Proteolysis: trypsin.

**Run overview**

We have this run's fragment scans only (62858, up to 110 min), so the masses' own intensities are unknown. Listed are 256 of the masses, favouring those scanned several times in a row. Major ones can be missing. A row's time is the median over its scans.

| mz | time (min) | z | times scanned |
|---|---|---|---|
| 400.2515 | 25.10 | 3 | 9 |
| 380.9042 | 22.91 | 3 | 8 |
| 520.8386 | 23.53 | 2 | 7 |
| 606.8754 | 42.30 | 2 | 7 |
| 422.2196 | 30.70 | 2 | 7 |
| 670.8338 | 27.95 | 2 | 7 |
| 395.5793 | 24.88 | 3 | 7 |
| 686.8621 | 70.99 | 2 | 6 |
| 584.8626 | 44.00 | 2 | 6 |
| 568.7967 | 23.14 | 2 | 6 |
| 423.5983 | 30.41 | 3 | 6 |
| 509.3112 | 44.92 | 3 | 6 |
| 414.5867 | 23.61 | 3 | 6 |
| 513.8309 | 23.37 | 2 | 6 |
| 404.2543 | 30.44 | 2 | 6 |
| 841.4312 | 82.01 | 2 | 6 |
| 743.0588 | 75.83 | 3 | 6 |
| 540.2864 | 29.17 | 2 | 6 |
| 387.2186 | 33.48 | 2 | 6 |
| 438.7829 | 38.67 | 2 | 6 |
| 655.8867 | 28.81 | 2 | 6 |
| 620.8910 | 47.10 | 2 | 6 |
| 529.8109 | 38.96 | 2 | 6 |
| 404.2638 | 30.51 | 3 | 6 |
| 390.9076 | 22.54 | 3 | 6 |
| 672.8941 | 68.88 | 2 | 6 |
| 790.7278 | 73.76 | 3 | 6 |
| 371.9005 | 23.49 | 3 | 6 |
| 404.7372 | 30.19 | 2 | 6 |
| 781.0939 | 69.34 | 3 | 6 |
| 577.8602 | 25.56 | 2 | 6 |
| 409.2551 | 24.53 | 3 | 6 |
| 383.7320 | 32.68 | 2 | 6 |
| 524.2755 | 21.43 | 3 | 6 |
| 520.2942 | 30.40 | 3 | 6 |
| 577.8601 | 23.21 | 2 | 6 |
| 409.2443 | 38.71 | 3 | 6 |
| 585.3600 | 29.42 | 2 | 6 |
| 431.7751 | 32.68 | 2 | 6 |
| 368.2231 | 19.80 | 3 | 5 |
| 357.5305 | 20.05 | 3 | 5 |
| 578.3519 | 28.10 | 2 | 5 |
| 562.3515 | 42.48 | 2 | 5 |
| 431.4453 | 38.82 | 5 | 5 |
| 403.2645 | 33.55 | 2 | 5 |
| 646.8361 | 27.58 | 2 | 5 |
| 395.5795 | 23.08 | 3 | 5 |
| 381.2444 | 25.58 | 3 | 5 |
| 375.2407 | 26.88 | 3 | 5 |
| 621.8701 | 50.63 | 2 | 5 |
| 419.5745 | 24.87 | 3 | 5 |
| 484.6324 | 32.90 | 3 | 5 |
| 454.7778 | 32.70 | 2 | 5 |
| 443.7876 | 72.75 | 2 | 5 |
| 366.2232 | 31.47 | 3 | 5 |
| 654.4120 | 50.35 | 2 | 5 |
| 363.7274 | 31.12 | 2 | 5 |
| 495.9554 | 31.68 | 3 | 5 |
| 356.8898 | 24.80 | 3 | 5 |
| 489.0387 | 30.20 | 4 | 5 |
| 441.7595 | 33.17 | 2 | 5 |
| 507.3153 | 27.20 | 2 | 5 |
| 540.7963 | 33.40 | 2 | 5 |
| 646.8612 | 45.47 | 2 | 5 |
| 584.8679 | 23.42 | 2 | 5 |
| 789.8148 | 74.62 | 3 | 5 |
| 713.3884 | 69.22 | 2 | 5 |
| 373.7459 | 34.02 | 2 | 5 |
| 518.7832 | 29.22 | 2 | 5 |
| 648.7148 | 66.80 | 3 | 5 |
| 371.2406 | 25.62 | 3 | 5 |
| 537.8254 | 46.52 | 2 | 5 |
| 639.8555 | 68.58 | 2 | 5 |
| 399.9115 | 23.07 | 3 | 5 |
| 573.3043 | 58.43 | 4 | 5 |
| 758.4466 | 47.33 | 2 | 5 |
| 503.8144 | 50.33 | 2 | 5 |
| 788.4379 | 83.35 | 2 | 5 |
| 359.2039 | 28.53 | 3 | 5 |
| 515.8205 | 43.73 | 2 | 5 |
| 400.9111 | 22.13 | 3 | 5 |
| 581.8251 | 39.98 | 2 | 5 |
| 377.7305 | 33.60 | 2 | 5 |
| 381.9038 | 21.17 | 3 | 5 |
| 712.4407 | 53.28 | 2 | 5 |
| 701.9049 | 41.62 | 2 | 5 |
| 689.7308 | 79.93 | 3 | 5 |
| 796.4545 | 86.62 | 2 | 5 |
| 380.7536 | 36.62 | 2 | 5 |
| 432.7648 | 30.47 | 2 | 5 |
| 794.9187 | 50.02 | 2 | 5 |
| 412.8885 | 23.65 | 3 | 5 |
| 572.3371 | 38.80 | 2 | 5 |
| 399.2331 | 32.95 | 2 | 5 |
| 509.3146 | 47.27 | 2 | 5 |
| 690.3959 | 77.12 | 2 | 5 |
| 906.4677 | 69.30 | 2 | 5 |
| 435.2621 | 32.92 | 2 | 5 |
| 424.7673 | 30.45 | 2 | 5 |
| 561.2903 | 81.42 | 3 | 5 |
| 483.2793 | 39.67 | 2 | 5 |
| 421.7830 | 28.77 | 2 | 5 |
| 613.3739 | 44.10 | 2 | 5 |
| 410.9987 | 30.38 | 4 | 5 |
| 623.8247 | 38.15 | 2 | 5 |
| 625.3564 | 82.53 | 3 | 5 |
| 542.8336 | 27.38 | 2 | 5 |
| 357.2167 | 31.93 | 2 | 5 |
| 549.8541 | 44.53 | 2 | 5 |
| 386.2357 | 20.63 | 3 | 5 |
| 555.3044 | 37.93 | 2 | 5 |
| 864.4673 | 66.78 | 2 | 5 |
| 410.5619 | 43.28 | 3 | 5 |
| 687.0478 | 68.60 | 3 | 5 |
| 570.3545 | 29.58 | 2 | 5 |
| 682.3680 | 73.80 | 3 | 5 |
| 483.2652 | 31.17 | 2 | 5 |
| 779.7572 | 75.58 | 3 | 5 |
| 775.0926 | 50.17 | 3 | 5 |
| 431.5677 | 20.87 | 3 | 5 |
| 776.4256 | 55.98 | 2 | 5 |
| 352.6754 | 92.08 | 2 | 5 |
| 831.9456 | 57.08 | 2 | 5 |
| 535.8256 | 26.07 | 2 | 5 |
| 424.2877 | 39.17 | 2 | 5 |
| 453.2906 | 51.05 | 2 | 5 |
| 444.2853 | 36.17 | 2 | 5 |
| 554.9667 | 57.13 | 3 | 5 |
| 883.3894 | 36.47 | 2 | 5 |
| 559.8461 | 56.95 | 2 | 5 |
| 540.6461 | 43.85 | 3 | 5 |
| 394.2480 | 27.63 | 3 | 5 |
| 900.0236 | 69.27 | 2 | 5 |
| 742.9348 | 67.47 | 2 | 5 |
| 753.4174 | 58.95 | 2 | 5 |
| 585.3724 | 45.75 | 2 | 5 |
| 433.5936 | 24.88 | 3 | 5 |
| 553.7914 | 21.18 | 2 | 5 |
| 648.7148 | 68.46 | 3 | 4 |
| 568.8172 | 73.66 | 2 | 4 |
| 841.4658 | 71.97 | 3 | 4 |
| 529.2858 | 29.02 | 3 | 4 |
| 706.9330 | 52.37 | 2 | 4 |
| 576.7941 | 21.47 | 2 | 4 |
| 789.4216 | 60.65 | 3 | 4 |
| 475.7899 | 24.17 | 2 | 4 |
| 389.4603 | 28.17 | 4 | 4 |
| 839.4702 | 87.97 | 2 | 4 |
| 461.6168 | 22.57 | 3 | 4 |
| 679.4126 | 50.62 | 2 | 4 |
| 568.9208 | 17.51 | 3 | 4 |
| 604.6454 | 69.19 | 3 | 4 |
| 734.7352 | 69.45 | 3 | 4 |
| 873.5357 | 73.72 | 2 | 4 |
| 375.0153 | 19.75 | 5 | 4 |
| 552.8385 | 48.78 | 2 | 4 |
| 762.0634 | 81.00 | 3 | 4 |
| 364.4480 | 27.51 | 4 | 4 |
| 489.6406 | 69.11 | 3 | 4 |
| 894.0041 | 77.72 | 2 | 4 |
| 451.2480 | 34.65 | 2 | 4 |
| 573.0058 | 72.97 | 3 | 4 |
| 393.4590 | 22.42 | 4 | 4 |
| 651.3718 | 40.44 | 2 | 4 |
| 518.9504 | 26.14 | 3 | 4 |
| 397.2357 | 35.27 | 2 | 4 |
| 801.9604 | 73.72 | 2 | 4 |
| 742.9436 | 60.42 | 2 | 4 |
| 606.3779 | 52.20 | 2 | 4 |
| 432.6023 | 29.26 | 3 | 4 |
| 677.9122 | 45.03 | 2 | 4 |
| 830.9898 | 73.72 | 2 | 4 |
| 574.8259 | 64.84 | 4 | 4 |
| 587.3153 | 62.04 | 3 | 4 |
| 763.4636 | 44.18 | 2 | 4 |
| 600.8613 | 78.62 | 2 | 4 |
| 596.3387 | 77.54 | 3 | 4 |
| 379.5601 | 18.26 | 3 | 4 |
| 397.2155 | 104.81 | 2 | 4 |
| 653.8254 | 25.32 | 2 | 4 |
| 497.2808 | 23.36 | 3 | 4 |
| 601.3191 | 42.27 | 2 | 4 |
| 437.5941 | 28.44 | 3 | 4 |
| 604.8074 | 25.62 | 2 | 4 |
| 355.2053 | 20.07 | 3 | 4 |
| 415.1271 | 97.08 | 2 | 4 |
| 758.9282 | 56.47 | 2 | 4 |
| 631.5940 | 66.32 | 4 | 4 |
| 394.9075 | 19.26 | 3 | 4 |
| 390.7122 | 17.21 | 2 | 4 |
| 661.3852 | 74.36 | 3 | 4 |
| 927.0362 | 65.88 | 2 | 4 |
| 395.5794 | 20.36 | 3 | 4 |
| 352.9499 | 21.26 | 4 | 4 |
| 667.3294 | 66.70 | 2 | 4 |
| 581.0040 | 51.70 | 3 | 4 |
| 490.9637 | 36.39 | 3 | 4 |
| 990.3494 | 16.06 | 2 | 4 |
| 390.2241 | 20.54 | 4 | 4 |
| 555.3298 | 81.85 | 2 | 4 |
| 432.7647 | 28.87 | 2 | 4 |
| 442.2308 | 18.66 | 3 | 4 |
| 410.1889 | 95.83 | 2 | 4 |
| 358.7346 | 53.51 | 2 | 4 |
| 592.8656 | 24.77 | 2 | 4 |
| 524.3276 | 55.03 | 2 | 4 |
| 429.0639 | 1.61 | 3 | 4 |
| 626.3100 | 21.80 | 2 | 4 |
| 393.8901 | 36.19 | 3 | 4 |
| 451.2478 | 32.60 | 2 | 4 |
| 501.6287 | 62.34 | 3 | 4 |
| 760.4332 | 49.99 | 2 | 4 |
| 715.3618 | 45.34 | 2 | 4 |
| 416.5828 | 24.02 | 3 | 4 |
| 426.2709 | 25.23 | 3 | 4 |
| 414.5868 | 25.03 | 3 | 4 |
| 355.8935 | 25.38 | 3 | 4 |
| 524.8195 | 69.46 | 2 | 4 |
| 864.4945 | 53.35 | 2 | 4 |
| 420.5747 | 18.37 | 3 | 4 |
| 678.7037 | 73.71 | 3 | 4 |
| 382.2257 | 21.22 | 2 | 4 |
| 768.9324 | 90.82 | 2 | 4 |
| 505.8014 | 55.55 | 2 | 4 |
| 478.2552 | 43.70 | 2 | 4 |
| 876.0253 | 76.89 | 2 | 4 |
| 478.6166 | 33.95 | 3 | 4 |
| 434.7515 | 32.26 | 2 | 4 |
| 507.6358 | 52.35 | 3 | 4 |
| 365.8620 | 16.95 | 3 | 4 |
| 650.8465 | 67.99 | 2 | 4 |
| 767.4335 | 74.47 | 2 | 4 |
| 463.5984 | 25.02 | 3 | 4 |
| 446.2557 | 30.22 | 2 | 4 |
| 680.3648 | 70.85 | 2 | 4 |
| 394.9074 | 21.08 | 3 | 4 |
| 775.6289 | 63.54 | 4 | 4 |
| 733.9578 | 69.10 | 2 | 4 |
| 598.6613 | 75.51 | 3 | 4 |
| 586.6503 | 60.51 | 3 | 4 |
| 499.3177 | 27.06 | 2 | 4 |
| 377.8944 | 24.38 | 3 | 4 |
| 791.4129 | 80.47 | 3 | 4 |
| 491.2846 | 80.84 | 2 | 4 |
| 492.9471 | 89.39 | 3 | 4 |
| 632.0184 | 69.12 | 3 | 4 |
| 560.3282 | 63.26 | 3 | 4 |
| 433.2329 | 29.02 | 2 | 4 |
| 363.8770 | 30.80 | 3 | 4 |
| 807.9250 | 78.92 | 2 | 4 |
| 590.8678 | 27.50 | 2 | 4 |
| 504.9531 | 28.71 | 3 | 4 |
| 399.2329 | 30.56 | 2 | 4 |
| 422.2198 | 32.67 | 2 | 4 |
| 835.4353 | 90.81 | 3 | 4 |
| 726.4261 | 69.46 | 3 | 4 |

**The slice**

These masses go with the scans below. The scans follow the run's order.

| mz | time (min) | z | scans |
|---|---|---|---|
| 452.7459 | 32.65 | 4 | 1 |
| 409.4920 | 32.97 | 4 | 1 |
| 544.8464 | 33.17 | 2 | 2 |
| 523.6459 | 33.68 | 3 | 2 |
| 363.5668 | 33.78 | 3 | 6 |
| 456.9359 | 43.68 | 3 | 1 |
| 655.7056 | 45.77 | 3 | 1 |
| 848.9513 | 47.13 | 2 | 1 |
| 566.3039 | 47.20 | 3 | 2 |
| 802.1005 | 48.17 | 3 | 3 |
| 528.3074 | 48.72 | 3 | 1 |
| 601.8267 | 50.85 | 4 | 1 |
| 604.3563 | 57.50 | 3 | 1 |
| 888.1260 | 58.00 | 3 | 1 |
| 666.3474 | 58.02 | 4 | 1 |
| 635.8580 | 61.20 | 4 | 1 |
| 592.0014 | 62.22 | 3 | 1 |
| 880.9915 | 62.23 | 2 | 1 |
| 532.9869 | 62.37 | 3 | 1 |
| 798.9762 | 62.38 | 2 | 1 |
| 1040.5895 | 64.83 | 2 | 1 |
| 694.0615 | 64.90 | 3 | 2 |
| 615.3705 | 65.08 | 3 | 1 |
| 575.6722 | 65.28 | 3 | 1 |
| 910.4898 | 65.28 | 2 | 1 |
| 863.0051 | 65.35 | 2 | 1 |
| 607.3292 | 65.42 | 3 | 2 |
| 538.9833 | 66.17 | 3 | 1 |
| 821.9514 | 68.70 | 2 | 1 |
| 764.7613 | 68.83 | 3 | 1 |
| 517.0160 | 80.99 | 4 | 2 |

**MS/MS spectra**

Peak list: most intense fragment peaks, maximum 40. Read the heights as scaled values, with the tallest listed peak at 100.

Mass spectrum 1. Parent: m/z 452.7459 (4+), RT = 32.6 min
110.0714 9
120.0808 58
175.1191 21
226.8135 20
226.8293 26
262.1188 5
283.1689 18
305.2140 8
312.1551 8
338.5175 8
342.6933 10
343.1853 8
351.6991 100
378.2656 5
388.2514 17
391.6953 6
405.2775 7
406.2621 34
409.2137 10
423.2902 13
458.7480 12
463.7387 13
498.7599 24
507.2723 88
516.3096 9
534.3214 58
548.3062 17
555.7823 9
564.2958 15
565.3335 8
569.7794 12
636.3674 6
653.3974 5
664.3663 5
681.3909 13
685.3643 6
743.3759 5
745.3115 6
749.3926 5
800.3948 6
Ions assigned:
351.6991 → y5^2
507.2723 → y8^2
534.3214 → b2
120.0808 → imm. F
406.2621 → b1
498.7599 → y8-NH3^2
175.1191 → y1
283.1689 → y4^2
548.3062 → y4-NH3
564.2958 → y9^2
681.3909 → b3
458.7480 → y7^2
409.2137 → y6^2
516.3096 → b2-H2O
555.7823 → y9-NH3^2
110.0714 → imm. H
305.2140 → intact tag
343.1853 → y5-NH3^2
312.1551 → internal PVD
565.3335 → y4
338.5175 → y8^3
685.3643 → y5-NH3
800.3948 → y6-NH3
378.2656 → a1
653.3974 → a3
262.1188 → internal FN
664.3663 → b3-NH3
Possible identities: {"(tmtpro)-TQFNPVDHPHRR": "99%"}

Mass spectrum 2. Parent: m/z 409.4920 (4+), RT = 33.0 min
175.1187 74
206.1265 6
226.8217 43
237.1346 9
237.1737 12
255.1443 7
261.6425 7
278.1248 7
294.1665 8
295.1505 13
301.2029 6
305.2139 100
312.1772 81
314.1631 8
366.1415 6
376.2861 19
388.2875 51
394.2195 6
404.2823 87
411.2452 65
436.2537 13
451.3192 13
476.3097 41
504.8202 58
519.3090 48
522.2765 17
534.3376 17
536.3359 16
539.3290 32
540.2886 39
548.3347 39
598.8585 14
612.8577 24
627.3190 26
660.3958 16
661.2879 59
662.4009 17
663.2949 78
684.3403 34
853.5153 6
Ions assigned:
305.2139 → intact tag
404.2823 → b1
312.1772 → y2
175.1187 → y1
411.2452 → y3
504.8202 → b4^2
519.3090 → b2
476.3097 → b3^2
540.2886 → y4
548.3347 → b5^2
684.3403 → y6
539.3290 → b5-H2O^2
627.3190 → y5
612.8577 → b6^2
376.2861 → a1
522.2765 → y4-H2O
295.1505 → y2-NH3
237.1346 → internal VH
294.1665 → y2-H2O
314.1631 → y5^2
261.6425 → y4-H2O^2
206.1265 → y3^2
394.2195 → y3-NH3
Possible identities: {"(tmtpro)-VDK(tmtpro)GSEVHR": "99%"}

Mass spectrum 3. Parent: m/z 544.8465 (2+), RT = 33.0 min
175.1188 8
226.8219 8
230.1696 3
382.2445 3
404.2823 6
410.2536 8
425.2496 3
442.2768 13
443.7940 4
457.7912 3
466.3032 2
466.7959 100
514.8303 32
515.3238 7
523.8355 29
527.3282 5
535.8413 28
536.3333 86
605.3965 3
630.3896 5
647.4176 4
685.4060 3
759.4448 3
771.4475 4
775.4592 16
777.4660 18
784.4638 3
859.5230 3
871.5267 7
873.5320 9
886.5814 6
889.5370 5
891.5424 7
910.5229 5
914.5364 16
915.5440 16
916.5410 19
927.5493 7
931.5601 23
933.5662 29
Ions assigned:
536.3333 → p-NH3^2
535.8413 → p-H2O^2
442.2768 → y4
175.1188 → y1
404.2823 → b1
630.3896 → b3-NH3
647.4176 → b3
784.4638 → b5-NH3
425.2496 → y4-NH3
457.7912 → b6^2
685.4060 → y6
Possible identities: {"(tmtpro)-VSRPGLR": "60%"}

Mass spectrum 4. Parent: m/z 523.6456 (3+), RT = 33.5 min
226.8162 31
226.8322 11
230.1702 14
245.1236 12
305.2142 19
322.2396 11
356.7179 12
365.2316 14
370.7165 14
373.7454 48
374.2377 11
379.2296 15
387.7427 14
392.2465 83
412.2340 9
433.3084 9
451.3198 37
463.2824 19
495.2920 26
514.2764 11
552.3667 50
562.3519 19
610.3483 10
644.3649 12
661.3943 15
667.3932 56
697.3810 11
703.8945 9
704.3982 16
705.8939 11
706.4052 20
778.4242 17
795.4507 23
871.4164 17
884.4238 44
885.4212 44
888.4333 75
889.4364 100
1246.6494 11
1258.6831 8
Ions assigned:
667.3932 → y3
552.3667 → y2
451.3198 → y1
795.4507 → y4
305.2142 → intact tag
778.4242 → y4-NH3
379.2296 → b4-NH3^2
661.3943 → b3
387.7427 → b4^2
644.3649 → b3-NH3
433.3084 → b1
Possible identities: {"(tmtpro)-KNNLQDTK(tmtpro)": "75%", "K(tmtpro)NNLQDTK(tmtpro)": "20%"}

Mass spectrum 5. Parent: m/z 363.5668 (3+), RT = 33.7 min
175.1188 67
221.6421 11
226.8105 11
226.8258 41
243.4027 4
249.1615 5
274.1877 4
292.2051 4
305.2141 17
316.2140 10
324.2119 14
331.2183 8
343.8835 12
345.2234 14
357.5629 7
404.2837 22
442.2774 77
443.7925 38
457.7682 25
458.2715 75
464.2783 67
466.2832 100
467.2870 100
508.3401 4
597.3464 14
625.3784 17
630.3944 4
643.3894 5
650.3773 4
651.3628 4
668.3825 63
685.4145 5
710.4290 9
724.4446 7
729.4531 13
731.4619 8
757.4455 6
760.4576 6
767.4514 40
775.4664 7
Ions assigned:
442.2774 → y4
175.1188 → y1
668.3825 → y6-NH3
404.2837 → b1
305.2141 → intact tag
324.2119 → b3^2
345.2234 → y3
221.6421 → y4^2
357.5629 → p-H2O^3
685.4145 → y6
630.3944 → b3-NH3
Possible identities: {"(tmtpro)-VSRPGLR": "85%"}

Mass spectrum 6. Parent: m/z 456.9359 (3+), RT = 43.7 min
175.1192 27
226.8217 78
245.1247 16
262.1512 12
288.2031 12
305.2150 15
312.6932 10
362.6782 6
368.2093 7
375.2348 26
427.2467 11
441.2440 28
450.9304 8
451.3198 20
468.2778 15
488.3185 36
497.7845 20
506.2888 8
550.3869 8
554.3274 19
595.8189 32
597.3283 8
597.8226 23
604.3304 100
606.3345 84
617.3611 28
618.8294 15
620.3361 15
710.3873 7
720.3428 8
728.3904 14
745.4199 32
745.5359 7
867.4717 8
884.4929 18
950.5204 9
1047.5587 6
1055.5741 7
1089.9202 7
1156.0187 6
Ions assigned:
488.3185 → y4
745.4199 → y6
617.3611 → y5
441.2440 → b4^2
175.1192 → y1
375.2348 → y3
497.7845 → b5^2
554.3274 → b6^2
884.4929 → y7-NH3
245.1247 → y2-NH3
468.2778 → b1
305.2150 → intact tag
728.3904 → y6-NH3
262.1512 → y2
312.6932 → b2^2
450.9304 → p-H2O^3
368.2093 → b3-NH3^2
Possible identities: {"(tmtpro)-YRQELLSR": "99%"}

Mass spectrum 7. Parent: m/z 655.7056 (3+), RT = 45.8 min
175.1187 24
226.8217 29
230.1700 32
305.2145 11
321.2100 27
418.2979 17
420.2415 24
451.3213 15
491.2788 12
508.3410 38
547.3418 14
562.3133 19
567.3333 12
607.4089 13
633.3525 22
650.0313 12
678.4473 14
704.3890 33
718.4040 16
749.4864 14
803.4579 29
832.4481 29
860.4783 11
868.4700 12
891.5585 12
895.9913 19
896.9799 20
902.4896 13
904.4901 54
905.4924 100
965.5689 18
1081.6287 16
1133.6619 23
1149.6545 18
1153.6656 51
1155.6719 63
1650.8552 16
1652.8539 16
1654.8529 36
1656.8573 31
Ions assigned:
832.4481 → b5
175.1187 → y1
1133.6619 → y8
895.9913 → b12^2
965.5689 → y6
418.2979 → b1
718.4040 → b4
547.3418 → b2
650.0313 → p-NH3^3
567.3333 → y8^2
305.2145 → intact tag
Possible identities: {"(tmtpro)-LEGNNPAGSVK(tmtpro)DR": "99%"}
Probable co-eluting peptide: (tmtpro)-DAAAAVGK(tmtpro)/2 at m/z 655.90, with y1 451.3213, b2 491.2788, y2 508.3410, b3 562.3133, y3 607.4089, b4 633.3525, y4 678.4473, b5 704.3890, y5 749.4864, b6 803.4579, b7 860.4783, y7 891.5585

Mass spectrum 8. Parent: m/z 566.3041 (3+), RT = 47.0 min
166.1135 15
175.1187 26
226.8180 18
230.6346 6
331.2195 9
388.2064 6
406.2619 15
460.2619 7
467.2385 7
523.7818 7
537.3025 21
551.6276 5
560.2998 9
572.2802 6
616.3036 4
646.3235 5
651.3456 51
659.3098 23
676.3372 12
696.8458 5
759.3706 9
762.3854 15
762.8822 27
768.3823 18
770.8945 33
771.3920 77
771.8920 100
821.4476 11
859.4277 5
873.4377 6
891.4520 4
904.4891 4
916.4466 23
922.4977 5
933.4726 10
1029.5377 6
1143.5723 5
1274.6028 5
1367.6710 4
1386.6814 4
Ions assigned:
651.3456 → b3
175.1187 → y1
659.3098 → y5-NH3
916.4466 → y8-NH3
537.3025 → b2
166.1135 → y2^2
406.2619 → b1
676.3372 → y5
821.4476 → b5
933.4726 → y8
560.2998 → p-H2O^3
331.2195 → y2
523.7818 → y9^2
467.2385 → y8^2
460.2619 → y3
572.2802 → y4-NH3
1029.5377 → y9-NH3
388.2064 → y6^2
230.6346 → y3^2
922.4977 → b6
859.4277 → y7-NH3
1143.5723 → y10-NH3
1274.6028 → y11-NH3
646.3235 → y11^2
904.4891 → b6-H2O
Possible identities: {"(tmtpro)-TMNLGTVSEERR": "99%"}

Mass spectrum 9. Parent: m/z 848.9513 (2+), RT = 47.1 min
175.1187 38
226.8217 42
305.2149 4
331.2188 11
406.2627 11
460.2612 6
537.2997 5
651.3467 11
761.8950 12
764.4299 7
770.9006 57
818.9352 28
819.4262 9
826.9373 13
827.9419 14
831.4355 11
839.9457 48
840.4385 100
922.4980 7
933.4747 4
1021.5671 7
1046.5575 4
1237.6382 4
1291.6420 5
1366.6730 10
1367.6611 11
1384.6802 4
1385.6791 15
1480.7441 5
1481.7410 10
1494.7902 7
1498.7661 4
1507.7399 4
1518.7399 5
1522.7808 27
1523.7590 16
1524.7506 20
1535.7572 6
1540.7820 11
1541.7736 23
The same neutral mass as scan 8, at another charge and at about the same time. Recurring here: scan 8's b1, b2, b3, b6, y1, y2, y3 and y8.
Ions assigned:
840.4385 → p-NH3^2
839.9457 → p-H2O^2
175.1187 → y1
1522.7808 → b11
761.8950 → b11^2
331.2188 → y2
651.3467 → b3
406.2627 → b1
1366.6730 → b10
764.4299 → b4
1494.7902 → a11
922.4980 → b6
1021.5671 → b7
460.2612 → y3
1291.6420 → y11
537.2997 → b2
933.4747 → y8
1046.5575 → y9
305.2149 → intact tag
1237.6382 → b9
Possible identities: {"(tmtpro)-TMNLGTVSEERR": "99%"}

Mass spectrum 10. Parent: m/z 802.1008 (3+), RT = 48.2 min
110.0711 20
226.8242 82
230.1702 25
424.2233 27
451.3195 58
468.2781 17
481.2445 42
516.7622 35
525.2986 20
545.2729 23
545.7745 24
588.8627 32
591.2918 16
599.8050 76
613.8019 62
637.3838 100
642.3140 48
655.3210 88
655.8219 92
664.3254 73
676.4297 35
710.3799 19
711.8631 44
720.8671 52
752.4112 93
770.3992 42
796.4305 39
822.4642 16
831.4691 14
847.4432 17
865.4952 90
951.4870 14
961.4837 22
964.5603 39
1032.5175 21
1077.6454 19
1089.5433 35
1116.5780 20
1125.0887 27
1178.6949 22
Ions assigned:
637.3838 → y3
752.4112 → y4
655.8219 → b10-H2O^2+i
865.4952 → y5
655.3210 → b10-H2O^2
664.3254 → b10^2
613.8019 → b9^2
451.3195 → y1
720.8671 → b11^2
711.8631 → b11-H2O^2
481.2445 → b6^2
770.3992 → b12^2
964.5603 → y6
796.4305 → p-NH3^3
1089.5433 → b8
516.7622 → b7^2
424.2233 → b5^2
545.7745 → b8^2+i
545.2729 → b8^2
961.4837 → b6
1178.6949 → y8
1032.5175 → b7
110.0711 → imm. H
1077.6454 → y7
710.3799 → b4
468.2781 → b1
847.4432 → b5
Possible identities: {"(tmtpro)-YQGGHNAGHTLVIN(deam)GEK(tmtpro)": "99%"}

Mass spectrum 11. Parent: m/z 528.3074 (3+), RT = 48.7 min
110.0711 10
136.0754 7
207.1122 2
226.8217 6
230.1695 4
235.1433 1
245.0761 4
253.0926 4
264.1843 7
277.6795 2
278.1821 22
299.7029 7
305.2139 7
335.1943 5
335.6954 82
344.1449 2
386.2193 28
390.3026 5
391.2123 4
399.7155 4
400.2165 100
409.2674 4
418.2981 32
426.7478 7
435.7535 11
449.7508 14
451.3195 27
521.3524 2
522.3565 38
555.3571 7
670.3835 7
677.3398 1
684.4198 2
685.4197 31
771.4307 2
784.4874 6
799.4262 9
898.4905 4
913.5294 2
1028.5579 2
Ions assigned:
400.2165 → b4^2
335.6954 → b3^2
522.3565 → y2
418.2981 → b1
685.4197 → y3
451.3195 → y1
278.1821 → b2^2
449.7508 → b5^2
110.0711 → imm. H
799.4262 → b4
555.3571 → b2
670.3835 → b3
136.0754 → imm. Y
305.2139 → intact tag
784.4874 → y4
390.3026 → a1
253.0926 → internal HD
245.0761 → internal DE
898.4905 → b5
391.2123 → b4-H2O^2
771.4307 → a4
344.1449 → internal DEV
1028.5579 → y6
913.5294 → y5
Possible identities: {"(tmtpro)-LHDEVYAK(tmtpro)": "99%"}

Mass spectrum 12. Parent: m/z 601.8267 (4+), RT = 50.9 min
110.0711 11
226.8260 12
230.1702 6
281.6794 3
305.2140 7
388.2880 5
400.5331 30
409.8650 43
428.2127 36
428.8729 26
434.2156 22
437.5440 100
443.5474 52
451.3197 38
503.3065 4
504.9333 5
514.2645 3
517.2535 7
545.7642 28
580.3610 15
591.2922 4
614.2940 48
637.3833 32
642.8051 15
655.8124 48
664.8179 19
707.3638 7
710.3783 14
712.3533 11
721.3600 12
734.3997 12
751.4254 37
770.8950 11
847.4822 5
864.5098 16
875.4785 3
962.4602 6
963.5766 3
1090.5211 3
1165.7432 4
The same neutral mass as scan 10, in a different charge state, but 3 min later. A modification may sit on another residue here, which would move the fragments between the two sites. The peaks in common include that scan's b4, y1 and y3.
Ions assigned:
443.5474 → b10^3
655.8124 → b10-H2O^2
614.2940 → b9^2
409.8650 → b9^3
451.3197 → y1
751.4254 → y4
637.3833 → y3
545.7642 → b8^2
664.8179 → b10^2
864.5098 → y5
580.3610 → y2
710.3783 → b4
734.3997 → y4-NH3
721.3600 → b11^2
712.3533 → b11-H2O^2
110.0711 → imm. H
770.8950 → b12^2
305.2140 → intact tag
517.2535 → b7^2
962.4602 → b6
847.4822 → y5-NH3
514.2645 → b12^3
281.6794 → y2-H2O^2
1090.5211 → b8
963.5766 → y6
Possible identities: {"(tmtpro)-YQGGHN(deam)AGHTLVINGEK(tmtpro)": "98%"}

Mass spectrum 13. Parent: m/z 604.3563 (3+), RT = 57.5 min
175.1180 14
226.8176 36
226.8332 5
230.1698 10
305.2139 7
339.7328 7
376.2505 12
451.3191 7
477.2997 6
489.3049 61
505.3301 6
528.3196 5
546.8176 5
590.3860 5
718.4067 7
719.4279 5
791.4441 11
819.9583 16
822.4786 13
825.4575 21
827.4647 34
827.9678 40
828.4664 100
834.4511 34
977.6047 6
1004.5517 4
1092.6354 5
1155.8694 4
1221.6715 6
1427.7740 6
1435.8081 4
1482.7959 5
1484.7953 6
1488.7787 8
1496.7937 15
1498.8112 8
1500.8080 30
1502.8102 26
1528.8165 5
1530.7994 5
Ions assigned:
489.3049 → y6^2
834.4511 → b5
175.1180 → y1
376.2505 → b1
305.2139 → intact tag
718.4067 → y10^2
339.7328 → y3^2
477.2997 → b2
977.6047 → y6
1221.6715 → y8
1092.6354 → y7
546.8176 → y7^2
590.3860 → b3
719.4279 → b4
1435.8081 → y10
1004.5517 → b7
Possible identities: {"(tmtpro)-ATLEDLGQ(deam)AK(tmtpro)R": "98%"}

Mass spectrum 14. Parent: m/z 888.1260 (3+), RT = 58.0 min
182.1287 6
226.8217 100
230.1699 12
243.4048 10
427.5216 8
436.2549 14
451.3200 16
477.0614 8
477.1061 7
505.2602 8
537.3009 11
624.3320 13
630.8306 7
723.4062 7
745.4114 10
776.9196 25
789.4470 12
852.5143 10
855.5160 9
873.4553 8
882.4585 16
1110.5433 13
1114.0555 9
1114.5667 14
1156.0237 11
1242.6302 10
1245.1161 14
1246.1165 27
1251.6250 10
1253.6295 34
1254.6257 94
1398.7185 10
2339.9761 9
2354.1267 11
Ions assigned:
776.9196 → y11^2
451.3200 → y1
882.4585 → p-NH3^3
436.2549 → b1
1114.5667 → y18^2+i
624.3320 → b3
1110.5433 → b8
537.3009 → b2
1114.0555 → y18^2
723.4062 → b4
Possible identities: {"(tmtpro)-MTSVGSQDTTGPMTRDELK(tmtpro)": "90%"}

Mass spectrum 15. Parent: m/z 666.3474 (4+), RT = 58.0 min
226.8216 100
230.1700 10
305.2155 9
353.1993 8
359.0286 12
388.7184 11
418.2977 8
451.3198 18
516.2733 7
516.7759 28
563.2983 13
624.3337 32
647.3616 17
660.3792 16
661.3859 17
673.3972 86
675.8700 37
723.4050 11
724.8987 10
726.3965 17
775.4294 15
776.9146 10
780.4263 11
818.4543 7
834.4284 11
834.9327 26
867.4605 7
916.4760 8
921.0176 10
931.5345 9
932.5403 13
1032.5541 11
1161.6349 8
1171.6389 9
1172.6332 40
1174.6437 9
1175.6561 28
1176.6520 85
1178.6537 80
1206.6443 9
Same neutral mass as scan 14, at another charge and at about the same time. Shared peaks include scan 14's b3, b4, y1 and y11^2.
Ions assigned:
1178.6537 → y7-H2O
675.8700 → y9^2
624.3337 → b3
451.3198 → y1
647.3616 → y8^2
726.3965 → y10^2
723.4050 → b4
780.4263 → b5
834.4284 → y12^2
776.9146 → y11^2
305.2155 → intact tag
867.4605 → b6
Possible identities: {"(tmtpro)-MTSVGSQDTTGPMTRDELK(tmtpro)": "99%"}

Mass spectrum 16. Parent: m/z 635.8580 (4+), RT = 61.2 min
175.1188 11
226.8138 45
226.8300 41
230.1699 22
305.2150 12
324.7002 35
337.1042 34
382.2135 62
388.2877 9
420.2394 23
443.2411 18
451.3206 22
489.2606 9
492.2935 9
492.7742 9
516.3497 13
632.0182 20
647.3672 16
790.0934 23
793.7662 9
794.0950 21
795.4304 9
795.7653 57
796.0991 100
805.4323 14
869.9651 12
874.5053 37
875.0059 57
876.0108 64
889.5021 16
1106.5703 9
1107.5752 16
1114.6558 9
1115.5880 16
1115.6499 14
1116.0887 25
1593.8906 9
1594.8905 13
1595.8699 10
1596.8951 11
Ions assigned:
382.2135 → y6^2
324.7002 → y5^2
632.0182 → y15^3
889.5021 → b12^2
647.3672 → b3
305.2150 → intact tag
175.1188 → y1
489.2606 → y8^2
492.2935 → y4
Possible identities: {"(tmtpro)-NLDAGK(tmtpro)AGVEVDDRGFIR": "90%"}

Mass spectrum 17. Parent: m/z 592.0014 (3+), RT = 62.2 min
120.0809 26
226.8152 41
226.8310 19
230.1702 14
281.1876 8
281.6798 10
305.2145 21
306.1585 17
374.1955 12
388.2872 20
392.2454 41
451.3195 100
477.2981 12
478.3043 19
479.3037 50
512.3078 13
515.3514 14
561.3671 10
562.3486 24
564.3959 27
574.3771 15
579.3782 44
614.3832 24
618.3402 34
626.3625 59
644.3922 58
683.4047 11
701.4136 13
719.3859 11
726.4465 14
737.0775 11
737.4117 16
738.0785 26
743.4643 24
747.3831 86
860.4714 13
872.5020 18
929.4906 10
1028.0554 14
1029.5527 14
Ions assigned:
451.3195 → y1
747.3831 → b4
579.3782 → y2
392.2454 → b1
618.3402 → b3
120.0809 → imm. F
562.3486 → y2-NH3
305.2145 → intact tag
726.4465 → y3
860.4714 → b5
719.3859 → a4
561.3671 → y2-H2O
281.6798 → y2-NH3^2
929.4906 → b6-H2O
Possible identities: {"(tmtpro)-SPEELSTFQK(tmtpro)": "99%"}

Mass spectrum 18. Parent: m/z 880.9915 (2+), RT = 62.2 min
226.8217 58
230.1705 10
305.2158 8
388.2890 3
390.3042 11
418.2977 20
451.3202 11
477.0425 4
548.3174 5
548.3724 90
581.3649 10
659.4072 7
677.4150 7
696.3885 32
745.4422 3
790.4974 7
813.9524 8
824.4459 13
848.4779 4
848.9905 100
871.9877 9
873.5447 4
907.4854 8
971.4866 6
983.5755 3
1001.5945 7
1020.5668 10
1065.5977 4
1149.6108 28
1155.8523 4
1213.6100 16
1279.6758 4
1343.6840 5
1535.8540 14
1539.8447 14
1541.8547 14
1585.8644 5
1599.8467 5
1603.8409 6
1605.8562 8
Ions assigned:
848.9905 → p-CH4SO^2
548.3724 → y2
696.3885 → b3
1149.6108 → b7-CH4SO
418.2977 → b1
1213.6100 → b7
824.4459 → b4
390.3042 → a1
451.3202 → y1
1020.5668 → b6-CH4SO
581.3649 → b2
871.9877 → p-H2O^2
907.4854 → b5-CH4SO
305.2158 → intact tag
659.4072 → y3-H2O
1001.5945 → y6-CH4SO
677.4150 → y3
790.4974 → y4
971.4866 → b5
1343.6840 → y8
1065.5977 → y6
Possible identities: {"(tmtpro)-LYDQM(ox)LEPK(tmtpro)": "99%"}

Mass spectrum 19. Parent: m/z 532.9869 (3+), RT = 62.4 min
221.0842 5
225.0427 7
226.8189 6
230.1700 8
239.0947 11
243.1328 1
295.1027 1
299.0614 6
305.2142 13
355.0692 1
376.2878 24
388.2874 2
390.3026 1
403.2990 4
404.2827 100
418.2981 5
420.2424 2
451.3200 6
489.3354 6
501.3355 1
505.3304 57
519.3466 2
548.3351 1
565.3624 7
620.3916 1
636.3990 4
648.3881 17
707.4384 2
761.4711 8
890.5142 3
Ions assigned:
648.3881 → b3
305.2142 → intact tag
761.4711 → b4
565.3624 → y2
451.3200 → y1
418.2981 → b1
636.3990 → y3
890.5142 → b5
519.3466 → b2
707.4384 → y4
548.3351 → y2-NH3
390.3026 → a1
501.3355 → b2-H2O
620.3916 → a3
Possible identities: {"(tmtpro)-ITELEAANK(tmtpro)": "99%"}

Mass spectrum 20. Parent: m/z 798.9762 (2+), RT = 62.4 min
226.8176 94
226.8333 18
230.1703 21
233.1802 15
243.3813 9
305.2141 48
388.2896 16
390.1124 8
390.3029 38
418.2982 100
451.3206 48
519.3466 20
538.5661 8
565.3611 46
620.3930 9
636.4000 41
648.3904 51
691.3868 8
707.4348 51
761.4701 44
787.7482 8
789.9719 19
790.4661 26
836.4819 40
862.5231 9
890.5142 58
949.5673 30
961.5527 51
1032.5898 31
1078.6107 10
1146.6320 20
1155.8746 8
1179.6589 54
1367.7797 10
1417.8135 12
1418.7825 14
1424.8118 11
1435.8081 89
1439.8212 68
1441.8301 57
Same neutral mass as scan 19, at another charge and at about the same time. Recurring here: scan 19's b2, b3, b4, b5, y1, y2, y3 and y4.
Ions assigned:
418.2982 → b1
890.5142 → b5
1179.6589 → y8
648.3904 → b3
961.5527 → b6
707.4348 → y4
305.2141 → intact tag
451.3206 → y1
565.3611 → y2
761.4701 → b4
636.4000 → y3
836.4819 → y5
390.3029 → a1
1032.5898 → b7
949.5673 → y6
790.4661 → p-NH3^2
519.3466 → b2
1146.6320 → b8
789.9719 → p-H2O^2
1078.6107 → y7
862.5231 → a5
620.3930 → a3
Possible identities: {"(tmtpro)-ITELEAANK(tmtpro)": "99%"}

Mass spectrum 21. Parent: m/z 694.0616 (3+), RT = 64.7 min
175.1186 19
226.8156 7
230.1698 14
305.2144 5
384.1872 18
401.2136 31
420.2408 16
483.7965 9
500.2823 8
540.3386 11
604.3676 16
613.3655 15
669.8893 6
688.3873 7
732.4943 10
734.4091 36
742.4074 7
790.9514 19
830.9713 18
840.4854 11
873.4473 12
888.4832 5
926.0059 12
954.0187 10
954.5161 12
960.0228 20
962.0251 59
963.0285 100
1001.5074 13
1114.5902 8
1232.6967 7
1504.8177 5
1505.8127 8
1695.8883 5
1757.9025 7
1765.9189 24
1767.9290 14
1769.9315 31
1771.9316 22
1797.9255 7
Ions assigned:
734.4091 → b7^2
401.2136 → y3
790.9514 → b8^2
175.1186 → y1
384.1872 → y3-NH3
830.9713 → y11^2
604.3676 → b5^2
420.2408 → b1
613.3655 → y5
1001.5074 → y8
873.4473 → y7
840.4854 → b9^2
540.3386 → b4^2
483.7965 → b3^2
1114.5902 → y9
500.2823 → y4
688.3873 → p-NH3^3
742.4074 → y6
669.8893 → b6^2
305.2144 → intact tag
Possible identities: {"(tmtpro)-DNK(tmtpro)LQMELVPER": "99%"}

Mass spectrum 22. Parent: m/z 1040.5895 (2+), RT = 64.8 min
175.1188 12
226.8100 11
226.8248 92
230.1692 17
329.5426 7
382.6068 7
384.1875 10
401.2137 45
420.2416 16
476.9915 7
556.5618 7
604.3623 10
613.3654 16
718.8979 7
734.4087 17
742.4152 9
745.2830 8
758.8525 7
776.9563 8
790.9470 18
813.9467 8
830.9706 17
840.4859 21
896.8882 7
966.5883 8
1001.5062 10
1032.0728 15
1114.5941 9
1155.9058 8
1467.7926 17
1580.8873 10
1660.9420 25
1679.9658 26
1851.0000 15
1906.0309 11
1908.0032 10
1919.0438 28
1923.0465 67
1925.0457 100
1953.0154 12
The same neutral mass as scan 21, at another charge and at about the same time. The peaks in common include that scan's b9^2, y1, y3, y5, y6, y8, y9 and y11^2.
Ions assigned:
401.2137 → y3
1679.9658 → b9
1660.9420 → y11
840.4859 → b9^2
790.9470 → b8^2
830.9706 → y11^2
734.4087 → b7^2
1467.7926 → b7
420.2416 → b1
613.3654 → y5
1032.0728 → p-NH3^2
175.1188 → y1
384.1875 → y3-NH3
1001.5062 → y8
1580.8873 → b8
1114.5941 → y9
742.4152 → y6
966.5883 → b3
Possible identities: {"(tmtpro)-DNK(tmtpro)LQMELVPER": "99%"}

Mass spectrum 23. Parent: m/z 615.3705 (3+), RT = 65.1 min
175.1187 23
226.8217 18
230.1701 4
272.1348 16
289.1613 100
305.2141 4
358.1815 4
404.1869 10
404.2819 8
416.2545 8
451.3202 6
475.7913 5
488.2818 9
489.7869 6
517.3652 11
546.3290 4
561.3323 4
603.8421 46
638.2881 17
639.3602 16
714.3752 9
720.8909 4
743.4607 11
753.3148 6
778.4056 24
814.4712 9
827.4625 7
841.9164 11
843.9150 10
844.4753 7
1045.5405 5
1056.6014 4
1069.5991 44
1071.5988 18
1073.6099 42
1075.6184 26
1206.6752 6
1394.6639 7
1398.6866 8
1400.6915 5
Ions assigned: no ion series assigned
Possible identities: no reliable match

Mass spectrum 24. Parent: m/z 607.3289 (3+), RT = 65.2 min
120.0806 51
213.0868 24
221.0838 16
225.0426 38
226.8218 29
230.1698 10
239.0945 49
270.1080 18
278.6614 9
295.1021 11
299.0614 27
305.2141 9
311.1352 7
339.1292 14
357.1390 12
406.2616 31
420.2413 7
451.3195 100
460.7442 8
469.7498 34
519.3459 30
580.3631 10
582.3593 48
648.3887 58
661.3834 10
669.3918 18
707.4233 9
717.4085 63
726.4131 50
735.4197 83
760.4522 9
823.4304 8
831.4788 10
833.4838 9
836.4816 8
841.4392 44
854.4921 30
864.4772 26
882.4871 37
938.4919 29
Ions assigned:
451.3195 → y1
735.4197 → b4
717.4085 → b4-H2O
648.3887 → b3
120.0806 → imm. F
726.4131 → y4
582.3593 → y2
841.4392 → y5
882.4871 → b5
469.7498 → y6^2
406.2616 → b1
519.3459 → b2
854.4921 → a5
938.4919 → y6
864.4772 → b5-H2O
213.0868 → internal PD
669.3918 → y3
270.1080 → internal PDG
357.1390 → internal PDGS
707.4233 → a4
305.2141 → intact tag
823.4304 → y5-H2O
460.7442 → y6-H2O^2
Possible identities: {"(tmtpro)-TIESFPDGSMK(tmtpro)": "99%"}

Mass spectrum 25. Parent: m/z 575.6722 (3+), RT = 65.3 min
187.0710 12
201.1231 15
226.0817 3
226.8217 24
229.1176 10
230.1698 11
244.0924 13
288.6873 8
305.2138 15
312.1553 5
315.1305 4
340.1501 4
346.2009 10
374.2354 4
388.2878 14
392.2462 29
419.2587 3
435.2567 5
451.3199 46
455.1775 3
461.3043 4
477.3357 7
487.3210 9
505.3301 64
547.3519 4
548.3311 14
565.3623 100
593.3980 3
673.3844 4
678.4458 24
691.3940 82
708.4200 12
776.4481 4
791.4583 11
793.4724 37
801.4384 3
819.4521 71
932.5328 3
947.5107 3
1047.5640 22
Ions assigned:
565.3623 → y2
691.3940 → b4
819.4521 → b5
505.3301 → b2
451.3199 → y1
793.4724 → y4
392.2462 → b1
678.4458 → y3
1047.5640 → b7
305.2138 → intact tag
201.1231 → internal ID-CO
548.3311 → y2-NH3
244.0924 → internal DQ
187.0710 → internal AD
791.4583 → a5
229.1176 → internal ID
487.3210 → b2-H2O
477.3357 → a2
776.4481 → y4-NH3
315.1305 → internal ADQ
547.3519 → y2-H2O
673.3844 → b4-H2O
932.5328 → b6
801.4384 → b5-H2O
Possible identities: {"(tmtpro)-SIADQIDINK(tmtpro)": "99%"}

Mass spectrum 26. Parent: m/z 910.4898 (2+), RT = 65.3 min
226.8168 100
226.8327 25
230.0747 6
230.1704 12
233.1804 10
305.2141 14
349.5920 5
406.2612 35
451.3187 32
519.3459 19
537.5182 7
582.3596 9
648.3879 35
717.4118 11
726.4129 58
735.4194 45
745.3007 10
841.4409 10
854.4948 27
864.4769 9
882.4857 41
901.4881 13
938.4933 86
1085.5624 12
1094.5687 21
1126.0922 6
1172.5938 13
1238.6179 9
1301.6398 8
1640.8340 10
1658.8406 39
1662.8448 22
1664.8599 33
The same neutral mass as scan 24, in a different charge state and at about the same time. Recurring here: scan 24's b3, b4, b5, y1, y2, y4, y5 and y6.
Ions assigned:
938.4933 → y6
726.4129 → y4
735.4194 → b4
882.4857 → b5
648.3879 → b3
406.2612 → b1
451.3187 → y1
854.4948 → a5
1094.5687 → b7
519.3459 → b2
305.2141 → intact tag
901.4881 → p-H2O^2
1172.5938 → y8
1085.5624 → y7
717.4118 → b4-H2O
841.4409 → y5
1238.6179 → b9
864.4769 → b5-H2O
582.3596 → y2
1301.6398 → y9
Possible identities: {"(tmtpro)-TIESFPDGSMK(tmtpro)": "99%"}

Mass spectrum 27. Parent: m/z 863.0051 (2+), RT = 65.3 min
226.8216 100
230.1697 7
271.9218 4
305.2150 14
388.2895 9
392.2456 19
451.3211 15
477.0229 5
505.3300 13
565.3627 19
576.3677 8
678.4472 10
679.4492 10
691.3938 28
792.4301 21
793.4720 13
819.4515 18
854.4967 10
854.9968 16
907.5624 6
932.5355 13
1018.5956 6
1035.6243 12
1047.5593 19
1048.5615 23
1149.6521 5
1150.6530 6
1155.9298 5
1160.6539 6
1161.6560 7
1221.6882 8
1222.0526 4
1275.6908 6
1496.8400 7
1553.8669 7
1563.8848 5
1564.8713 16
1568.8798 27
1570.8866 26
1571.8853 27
The same neutral mass as scan 25, at another charge and at about the same time. Shared peaks include scan 25's b4, b5, b6, b7, y1, y2, y3 and y4.
Ions assigned:
691.3938 → b4
1048.5615 → b7+i
392.2456 → b1
565.3627 → y2
1047.5593 → b7
819.4515 → b5
854.9968 → p-NH3^2+i
451.3211 → y1
305.2150 → intact tag
505.3300 → b2
932.5355 → b6
793.4720 → y4
854.4967 → p-NH3^2
678.4472 → y3
576.3677 → b3
1161.6560 → b8+i
1150.6530 → y7+i
1160.6539 → b8
1149.6521 → y7
Possible identities: {"(tmtpro)-SIADQIDINK(tmtpro)": "99%"}

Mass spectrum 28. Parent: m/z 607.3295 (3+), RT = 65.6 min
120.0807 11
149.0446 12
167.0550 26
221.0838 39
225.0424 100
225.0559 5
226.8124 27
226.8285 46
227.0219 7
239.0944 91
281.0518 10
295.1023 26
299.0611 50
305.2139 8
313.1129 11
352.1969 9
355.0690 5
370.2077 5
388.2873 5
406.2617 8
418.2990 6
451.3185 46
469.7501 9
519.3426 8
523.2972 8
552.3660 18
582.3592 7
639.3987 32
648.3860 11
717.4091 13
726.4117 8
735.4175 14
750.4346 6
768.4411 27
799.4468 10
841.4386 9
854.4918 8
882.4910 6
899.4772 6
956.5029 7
Same neutral mass as scan 26, at another charge and at about the same time. The peaks in common include scan 26's b2, b3, b4, b5, y1, y2, y4 and y5.
Ions assigned:
451.3185 → y1
735.4175 → b4
717.4091 → b4-H2O
648.3860 → b3
120.0807 → imm. F
469.7501 → y6^2
841.4386 → y5
305.2139 → intact tag
519.3426 → b2
854.4918 → a5
726.4117 → y4
406.2617 → b1
582.3592 → y2
882.4910 → b5
Possible identities: {"(tmtpro)-TIESFPDGSMK(tmtpro)": "99%"}

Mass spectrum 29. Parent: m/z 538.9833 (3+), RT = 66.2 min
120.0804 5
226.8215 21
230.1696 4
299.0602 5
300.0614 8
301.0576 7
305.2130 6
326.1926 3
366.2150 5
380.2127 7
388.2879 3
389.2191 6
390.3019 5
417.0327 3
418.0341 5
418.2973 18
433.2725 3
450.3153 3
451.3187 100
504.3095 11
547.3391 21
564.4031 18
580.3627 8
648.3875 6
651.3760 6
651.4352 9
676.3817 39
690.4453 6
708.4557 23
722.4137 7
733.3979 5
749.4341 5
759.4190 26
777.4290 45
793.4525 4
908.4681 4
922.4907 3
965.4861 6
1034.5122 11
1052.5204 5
Ions assigned:
451.3187 → y1
504.3095 → b2
580.3627 → y2
722.4137 → b4
305.2130 → intact tag
651.3760 → b3
120.0804 → imm. F
793.4525 → b5
922.4907 → b6
433.2725 → b1
Possible identities: {"(tmtpro)-QAFAAELEK(tmtpro)": "99%"}

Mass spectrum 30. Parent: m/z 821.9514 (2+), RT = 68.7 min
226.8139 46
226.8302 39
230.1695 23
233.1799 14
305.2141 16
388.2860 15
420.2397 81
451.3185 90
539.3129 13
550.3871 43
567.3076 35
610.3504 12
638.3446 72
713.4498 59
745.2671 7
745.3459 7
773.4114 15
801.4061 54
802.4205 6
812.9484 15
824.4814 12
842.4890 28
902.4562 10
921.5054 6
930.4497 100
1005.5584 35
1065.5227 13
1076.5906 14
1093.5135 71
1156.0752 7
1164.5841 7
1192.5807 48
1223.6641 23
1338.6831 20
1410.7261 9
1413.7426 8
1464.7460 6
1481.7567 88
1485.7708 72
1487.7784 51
Ions assigned:
930.4497 → b5
451.3185 → y1
420.2397 → b1
638.3446 → b3
1093.5135 → b6
713.4498 → y3
801.4061 → b4
1192.5807 → b7
550.3871 → y2
1005.5584 → y5
567.3076 → b2
842.4890 → y4
1223.6641 → y7
305.2141 → intact tag
773.4114 → a4
812.9484 → p-H2O^2
1076.5906 → y6
539.3129 → a2
1065.5227 → a6
610.3504 → a3
824.4814 → y4-H2O
902.4562 → a5
1164.5841 → a7
Possible identities: {"(tmtpro)-DFAYEYVK(tmtpro)": "99%"}

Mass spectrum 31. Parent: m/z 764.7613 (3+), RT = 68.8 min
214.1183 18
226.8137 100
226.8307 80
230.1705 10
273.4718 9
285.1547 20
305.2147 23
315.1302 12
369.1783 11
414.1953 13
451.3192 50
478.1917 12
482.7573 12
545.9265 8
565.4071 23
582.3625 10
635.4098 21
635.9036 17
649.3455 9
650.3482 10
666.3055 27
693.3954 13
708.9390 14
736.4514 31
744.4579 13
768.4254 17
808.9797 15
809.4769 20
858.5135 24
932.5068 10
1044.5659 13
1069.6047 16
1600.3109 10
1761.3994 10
Ions assigned:
451.3192 → y1
736.4514 → y4
858.5135 → y10^2
305.2147 → intact tag
635.4098 → y6^2
285.1547 → b3
809.4769 → y9^2+i
214.1183 → b2
808.9797 → y9^2
708.9390 → y7^2
744.4579 → y8^2
414.1953 → b4
315.1302 → internal NAE
478.1917 → internal NAEY
Possible identities: {"VNAEYVEAFTK(tmtpro)GEVK(tmtpro)": "99%"}

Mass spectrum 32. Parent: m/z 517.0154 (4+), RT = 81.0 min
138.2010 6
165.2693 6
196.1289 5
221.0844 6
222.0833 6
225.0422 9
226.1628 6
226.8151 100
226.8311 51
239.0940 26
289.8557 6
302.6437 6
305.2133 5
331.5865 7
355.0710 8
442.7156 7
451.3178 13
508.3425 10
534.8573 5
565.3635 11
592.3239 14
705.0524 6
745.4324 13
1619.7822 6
Ions assigned: no ion series assigned
Possible identities: no confident match

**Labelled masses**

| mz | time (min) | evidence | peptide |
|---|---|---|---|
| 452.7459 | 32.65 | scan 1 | (tmtpro)-TQFNPVDHPHRR |
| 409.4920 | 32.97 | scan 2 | (tmtpro)-VDK(tmtpro)GSEVHR |
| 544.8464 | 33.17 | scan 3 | (tmtpro)-VSRPGLR (uncertain) |
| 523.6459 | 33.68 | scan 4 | (tmtpro)-KNNLQDTK(tmtpro) (site uncertain) |
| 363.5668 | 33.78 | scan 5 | (tmtpro)-VSRPGLR |
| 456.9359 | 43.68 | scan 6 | (tmtpro)-YRQELLSR |
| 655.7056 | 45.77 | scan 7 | (tmtpro)-LEGNNPAGSVK(tmtpro)DR |
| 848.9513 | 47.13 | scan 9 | (tmtpro)-TMNLGTVSEERR |
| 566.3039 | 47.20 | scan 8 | (tmtpro)-TMNLGTVSEERR |
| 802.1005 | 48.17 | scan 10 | (tmtpro)-YQGGHNAGHTLVIN(deam)GEK(tmtpro) |
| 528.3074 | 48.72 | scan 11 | (tmtpro)-LHDEVYAK(tmtpro) |
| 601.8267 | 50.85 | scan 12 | (tmtpro)-YQGGHN(deam)AGHTLVINGEK(tmtpro) |
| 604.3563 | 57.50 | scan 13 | (tmtpro)-ATLEDLGQ(deam)AK(tmtpro)R |
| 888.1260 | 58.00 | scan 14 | (tmtpro)-MTSVGSQDTTGPMTRDELK(tmtpro) |
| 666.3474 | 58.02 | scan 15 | (tmtpro)-MTSVGSQDTTGPMTRDELK(tmtpro) |
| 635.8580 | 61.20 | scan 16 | (tmtpro)-NLDAGK(tmtpro)AGVEVDDRGFIR |
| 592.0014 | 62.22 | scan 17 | (tmtpro)-SPEELSTFQK(tmtpro) |
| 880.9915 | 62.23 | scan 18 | (tmtpro)-LYDQM(ox)LEPK(tmtpro) |
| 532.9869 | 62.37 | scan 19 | (tmtpro)-ITELEAANK(tmtpro) |
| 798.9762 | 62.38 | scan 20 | (tmtpro)-ITELEAANK(tmtpro) |
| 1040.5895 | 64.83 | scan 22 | (tmtpro)-DNK(tmtpro)LQMELVPER |
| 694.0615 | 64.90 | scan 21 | (tmtpro)-DNK(tmtpro)LQMELVPER |
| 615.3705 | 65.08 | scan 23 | not assigned |
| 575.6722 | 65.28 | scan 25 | (tmtpro)-SIADQIDINK(tmtpro) |
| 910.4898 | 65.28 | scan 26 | (tmtpro)-TIESFPDGSMK(tmtpro) |
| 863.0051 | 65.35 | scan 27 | (tmtpro)-SIADQIDINK(tmtpro) |
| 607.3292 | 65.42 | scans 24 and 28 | (tmtpro)-TIESFPDGSMK(tmtpro) |
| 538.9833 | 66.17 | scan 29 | (tmtpro)-QAFAAELEK(tmtpro) |
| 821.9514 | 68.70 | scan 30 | (tmtpro)-DFAYEYVK(tmtpro) |
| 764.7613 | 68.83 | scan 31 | VNAEYVEAFTK(tmtpro)GEVK(tmtpro) |
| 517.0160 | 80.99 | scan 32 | not assigned |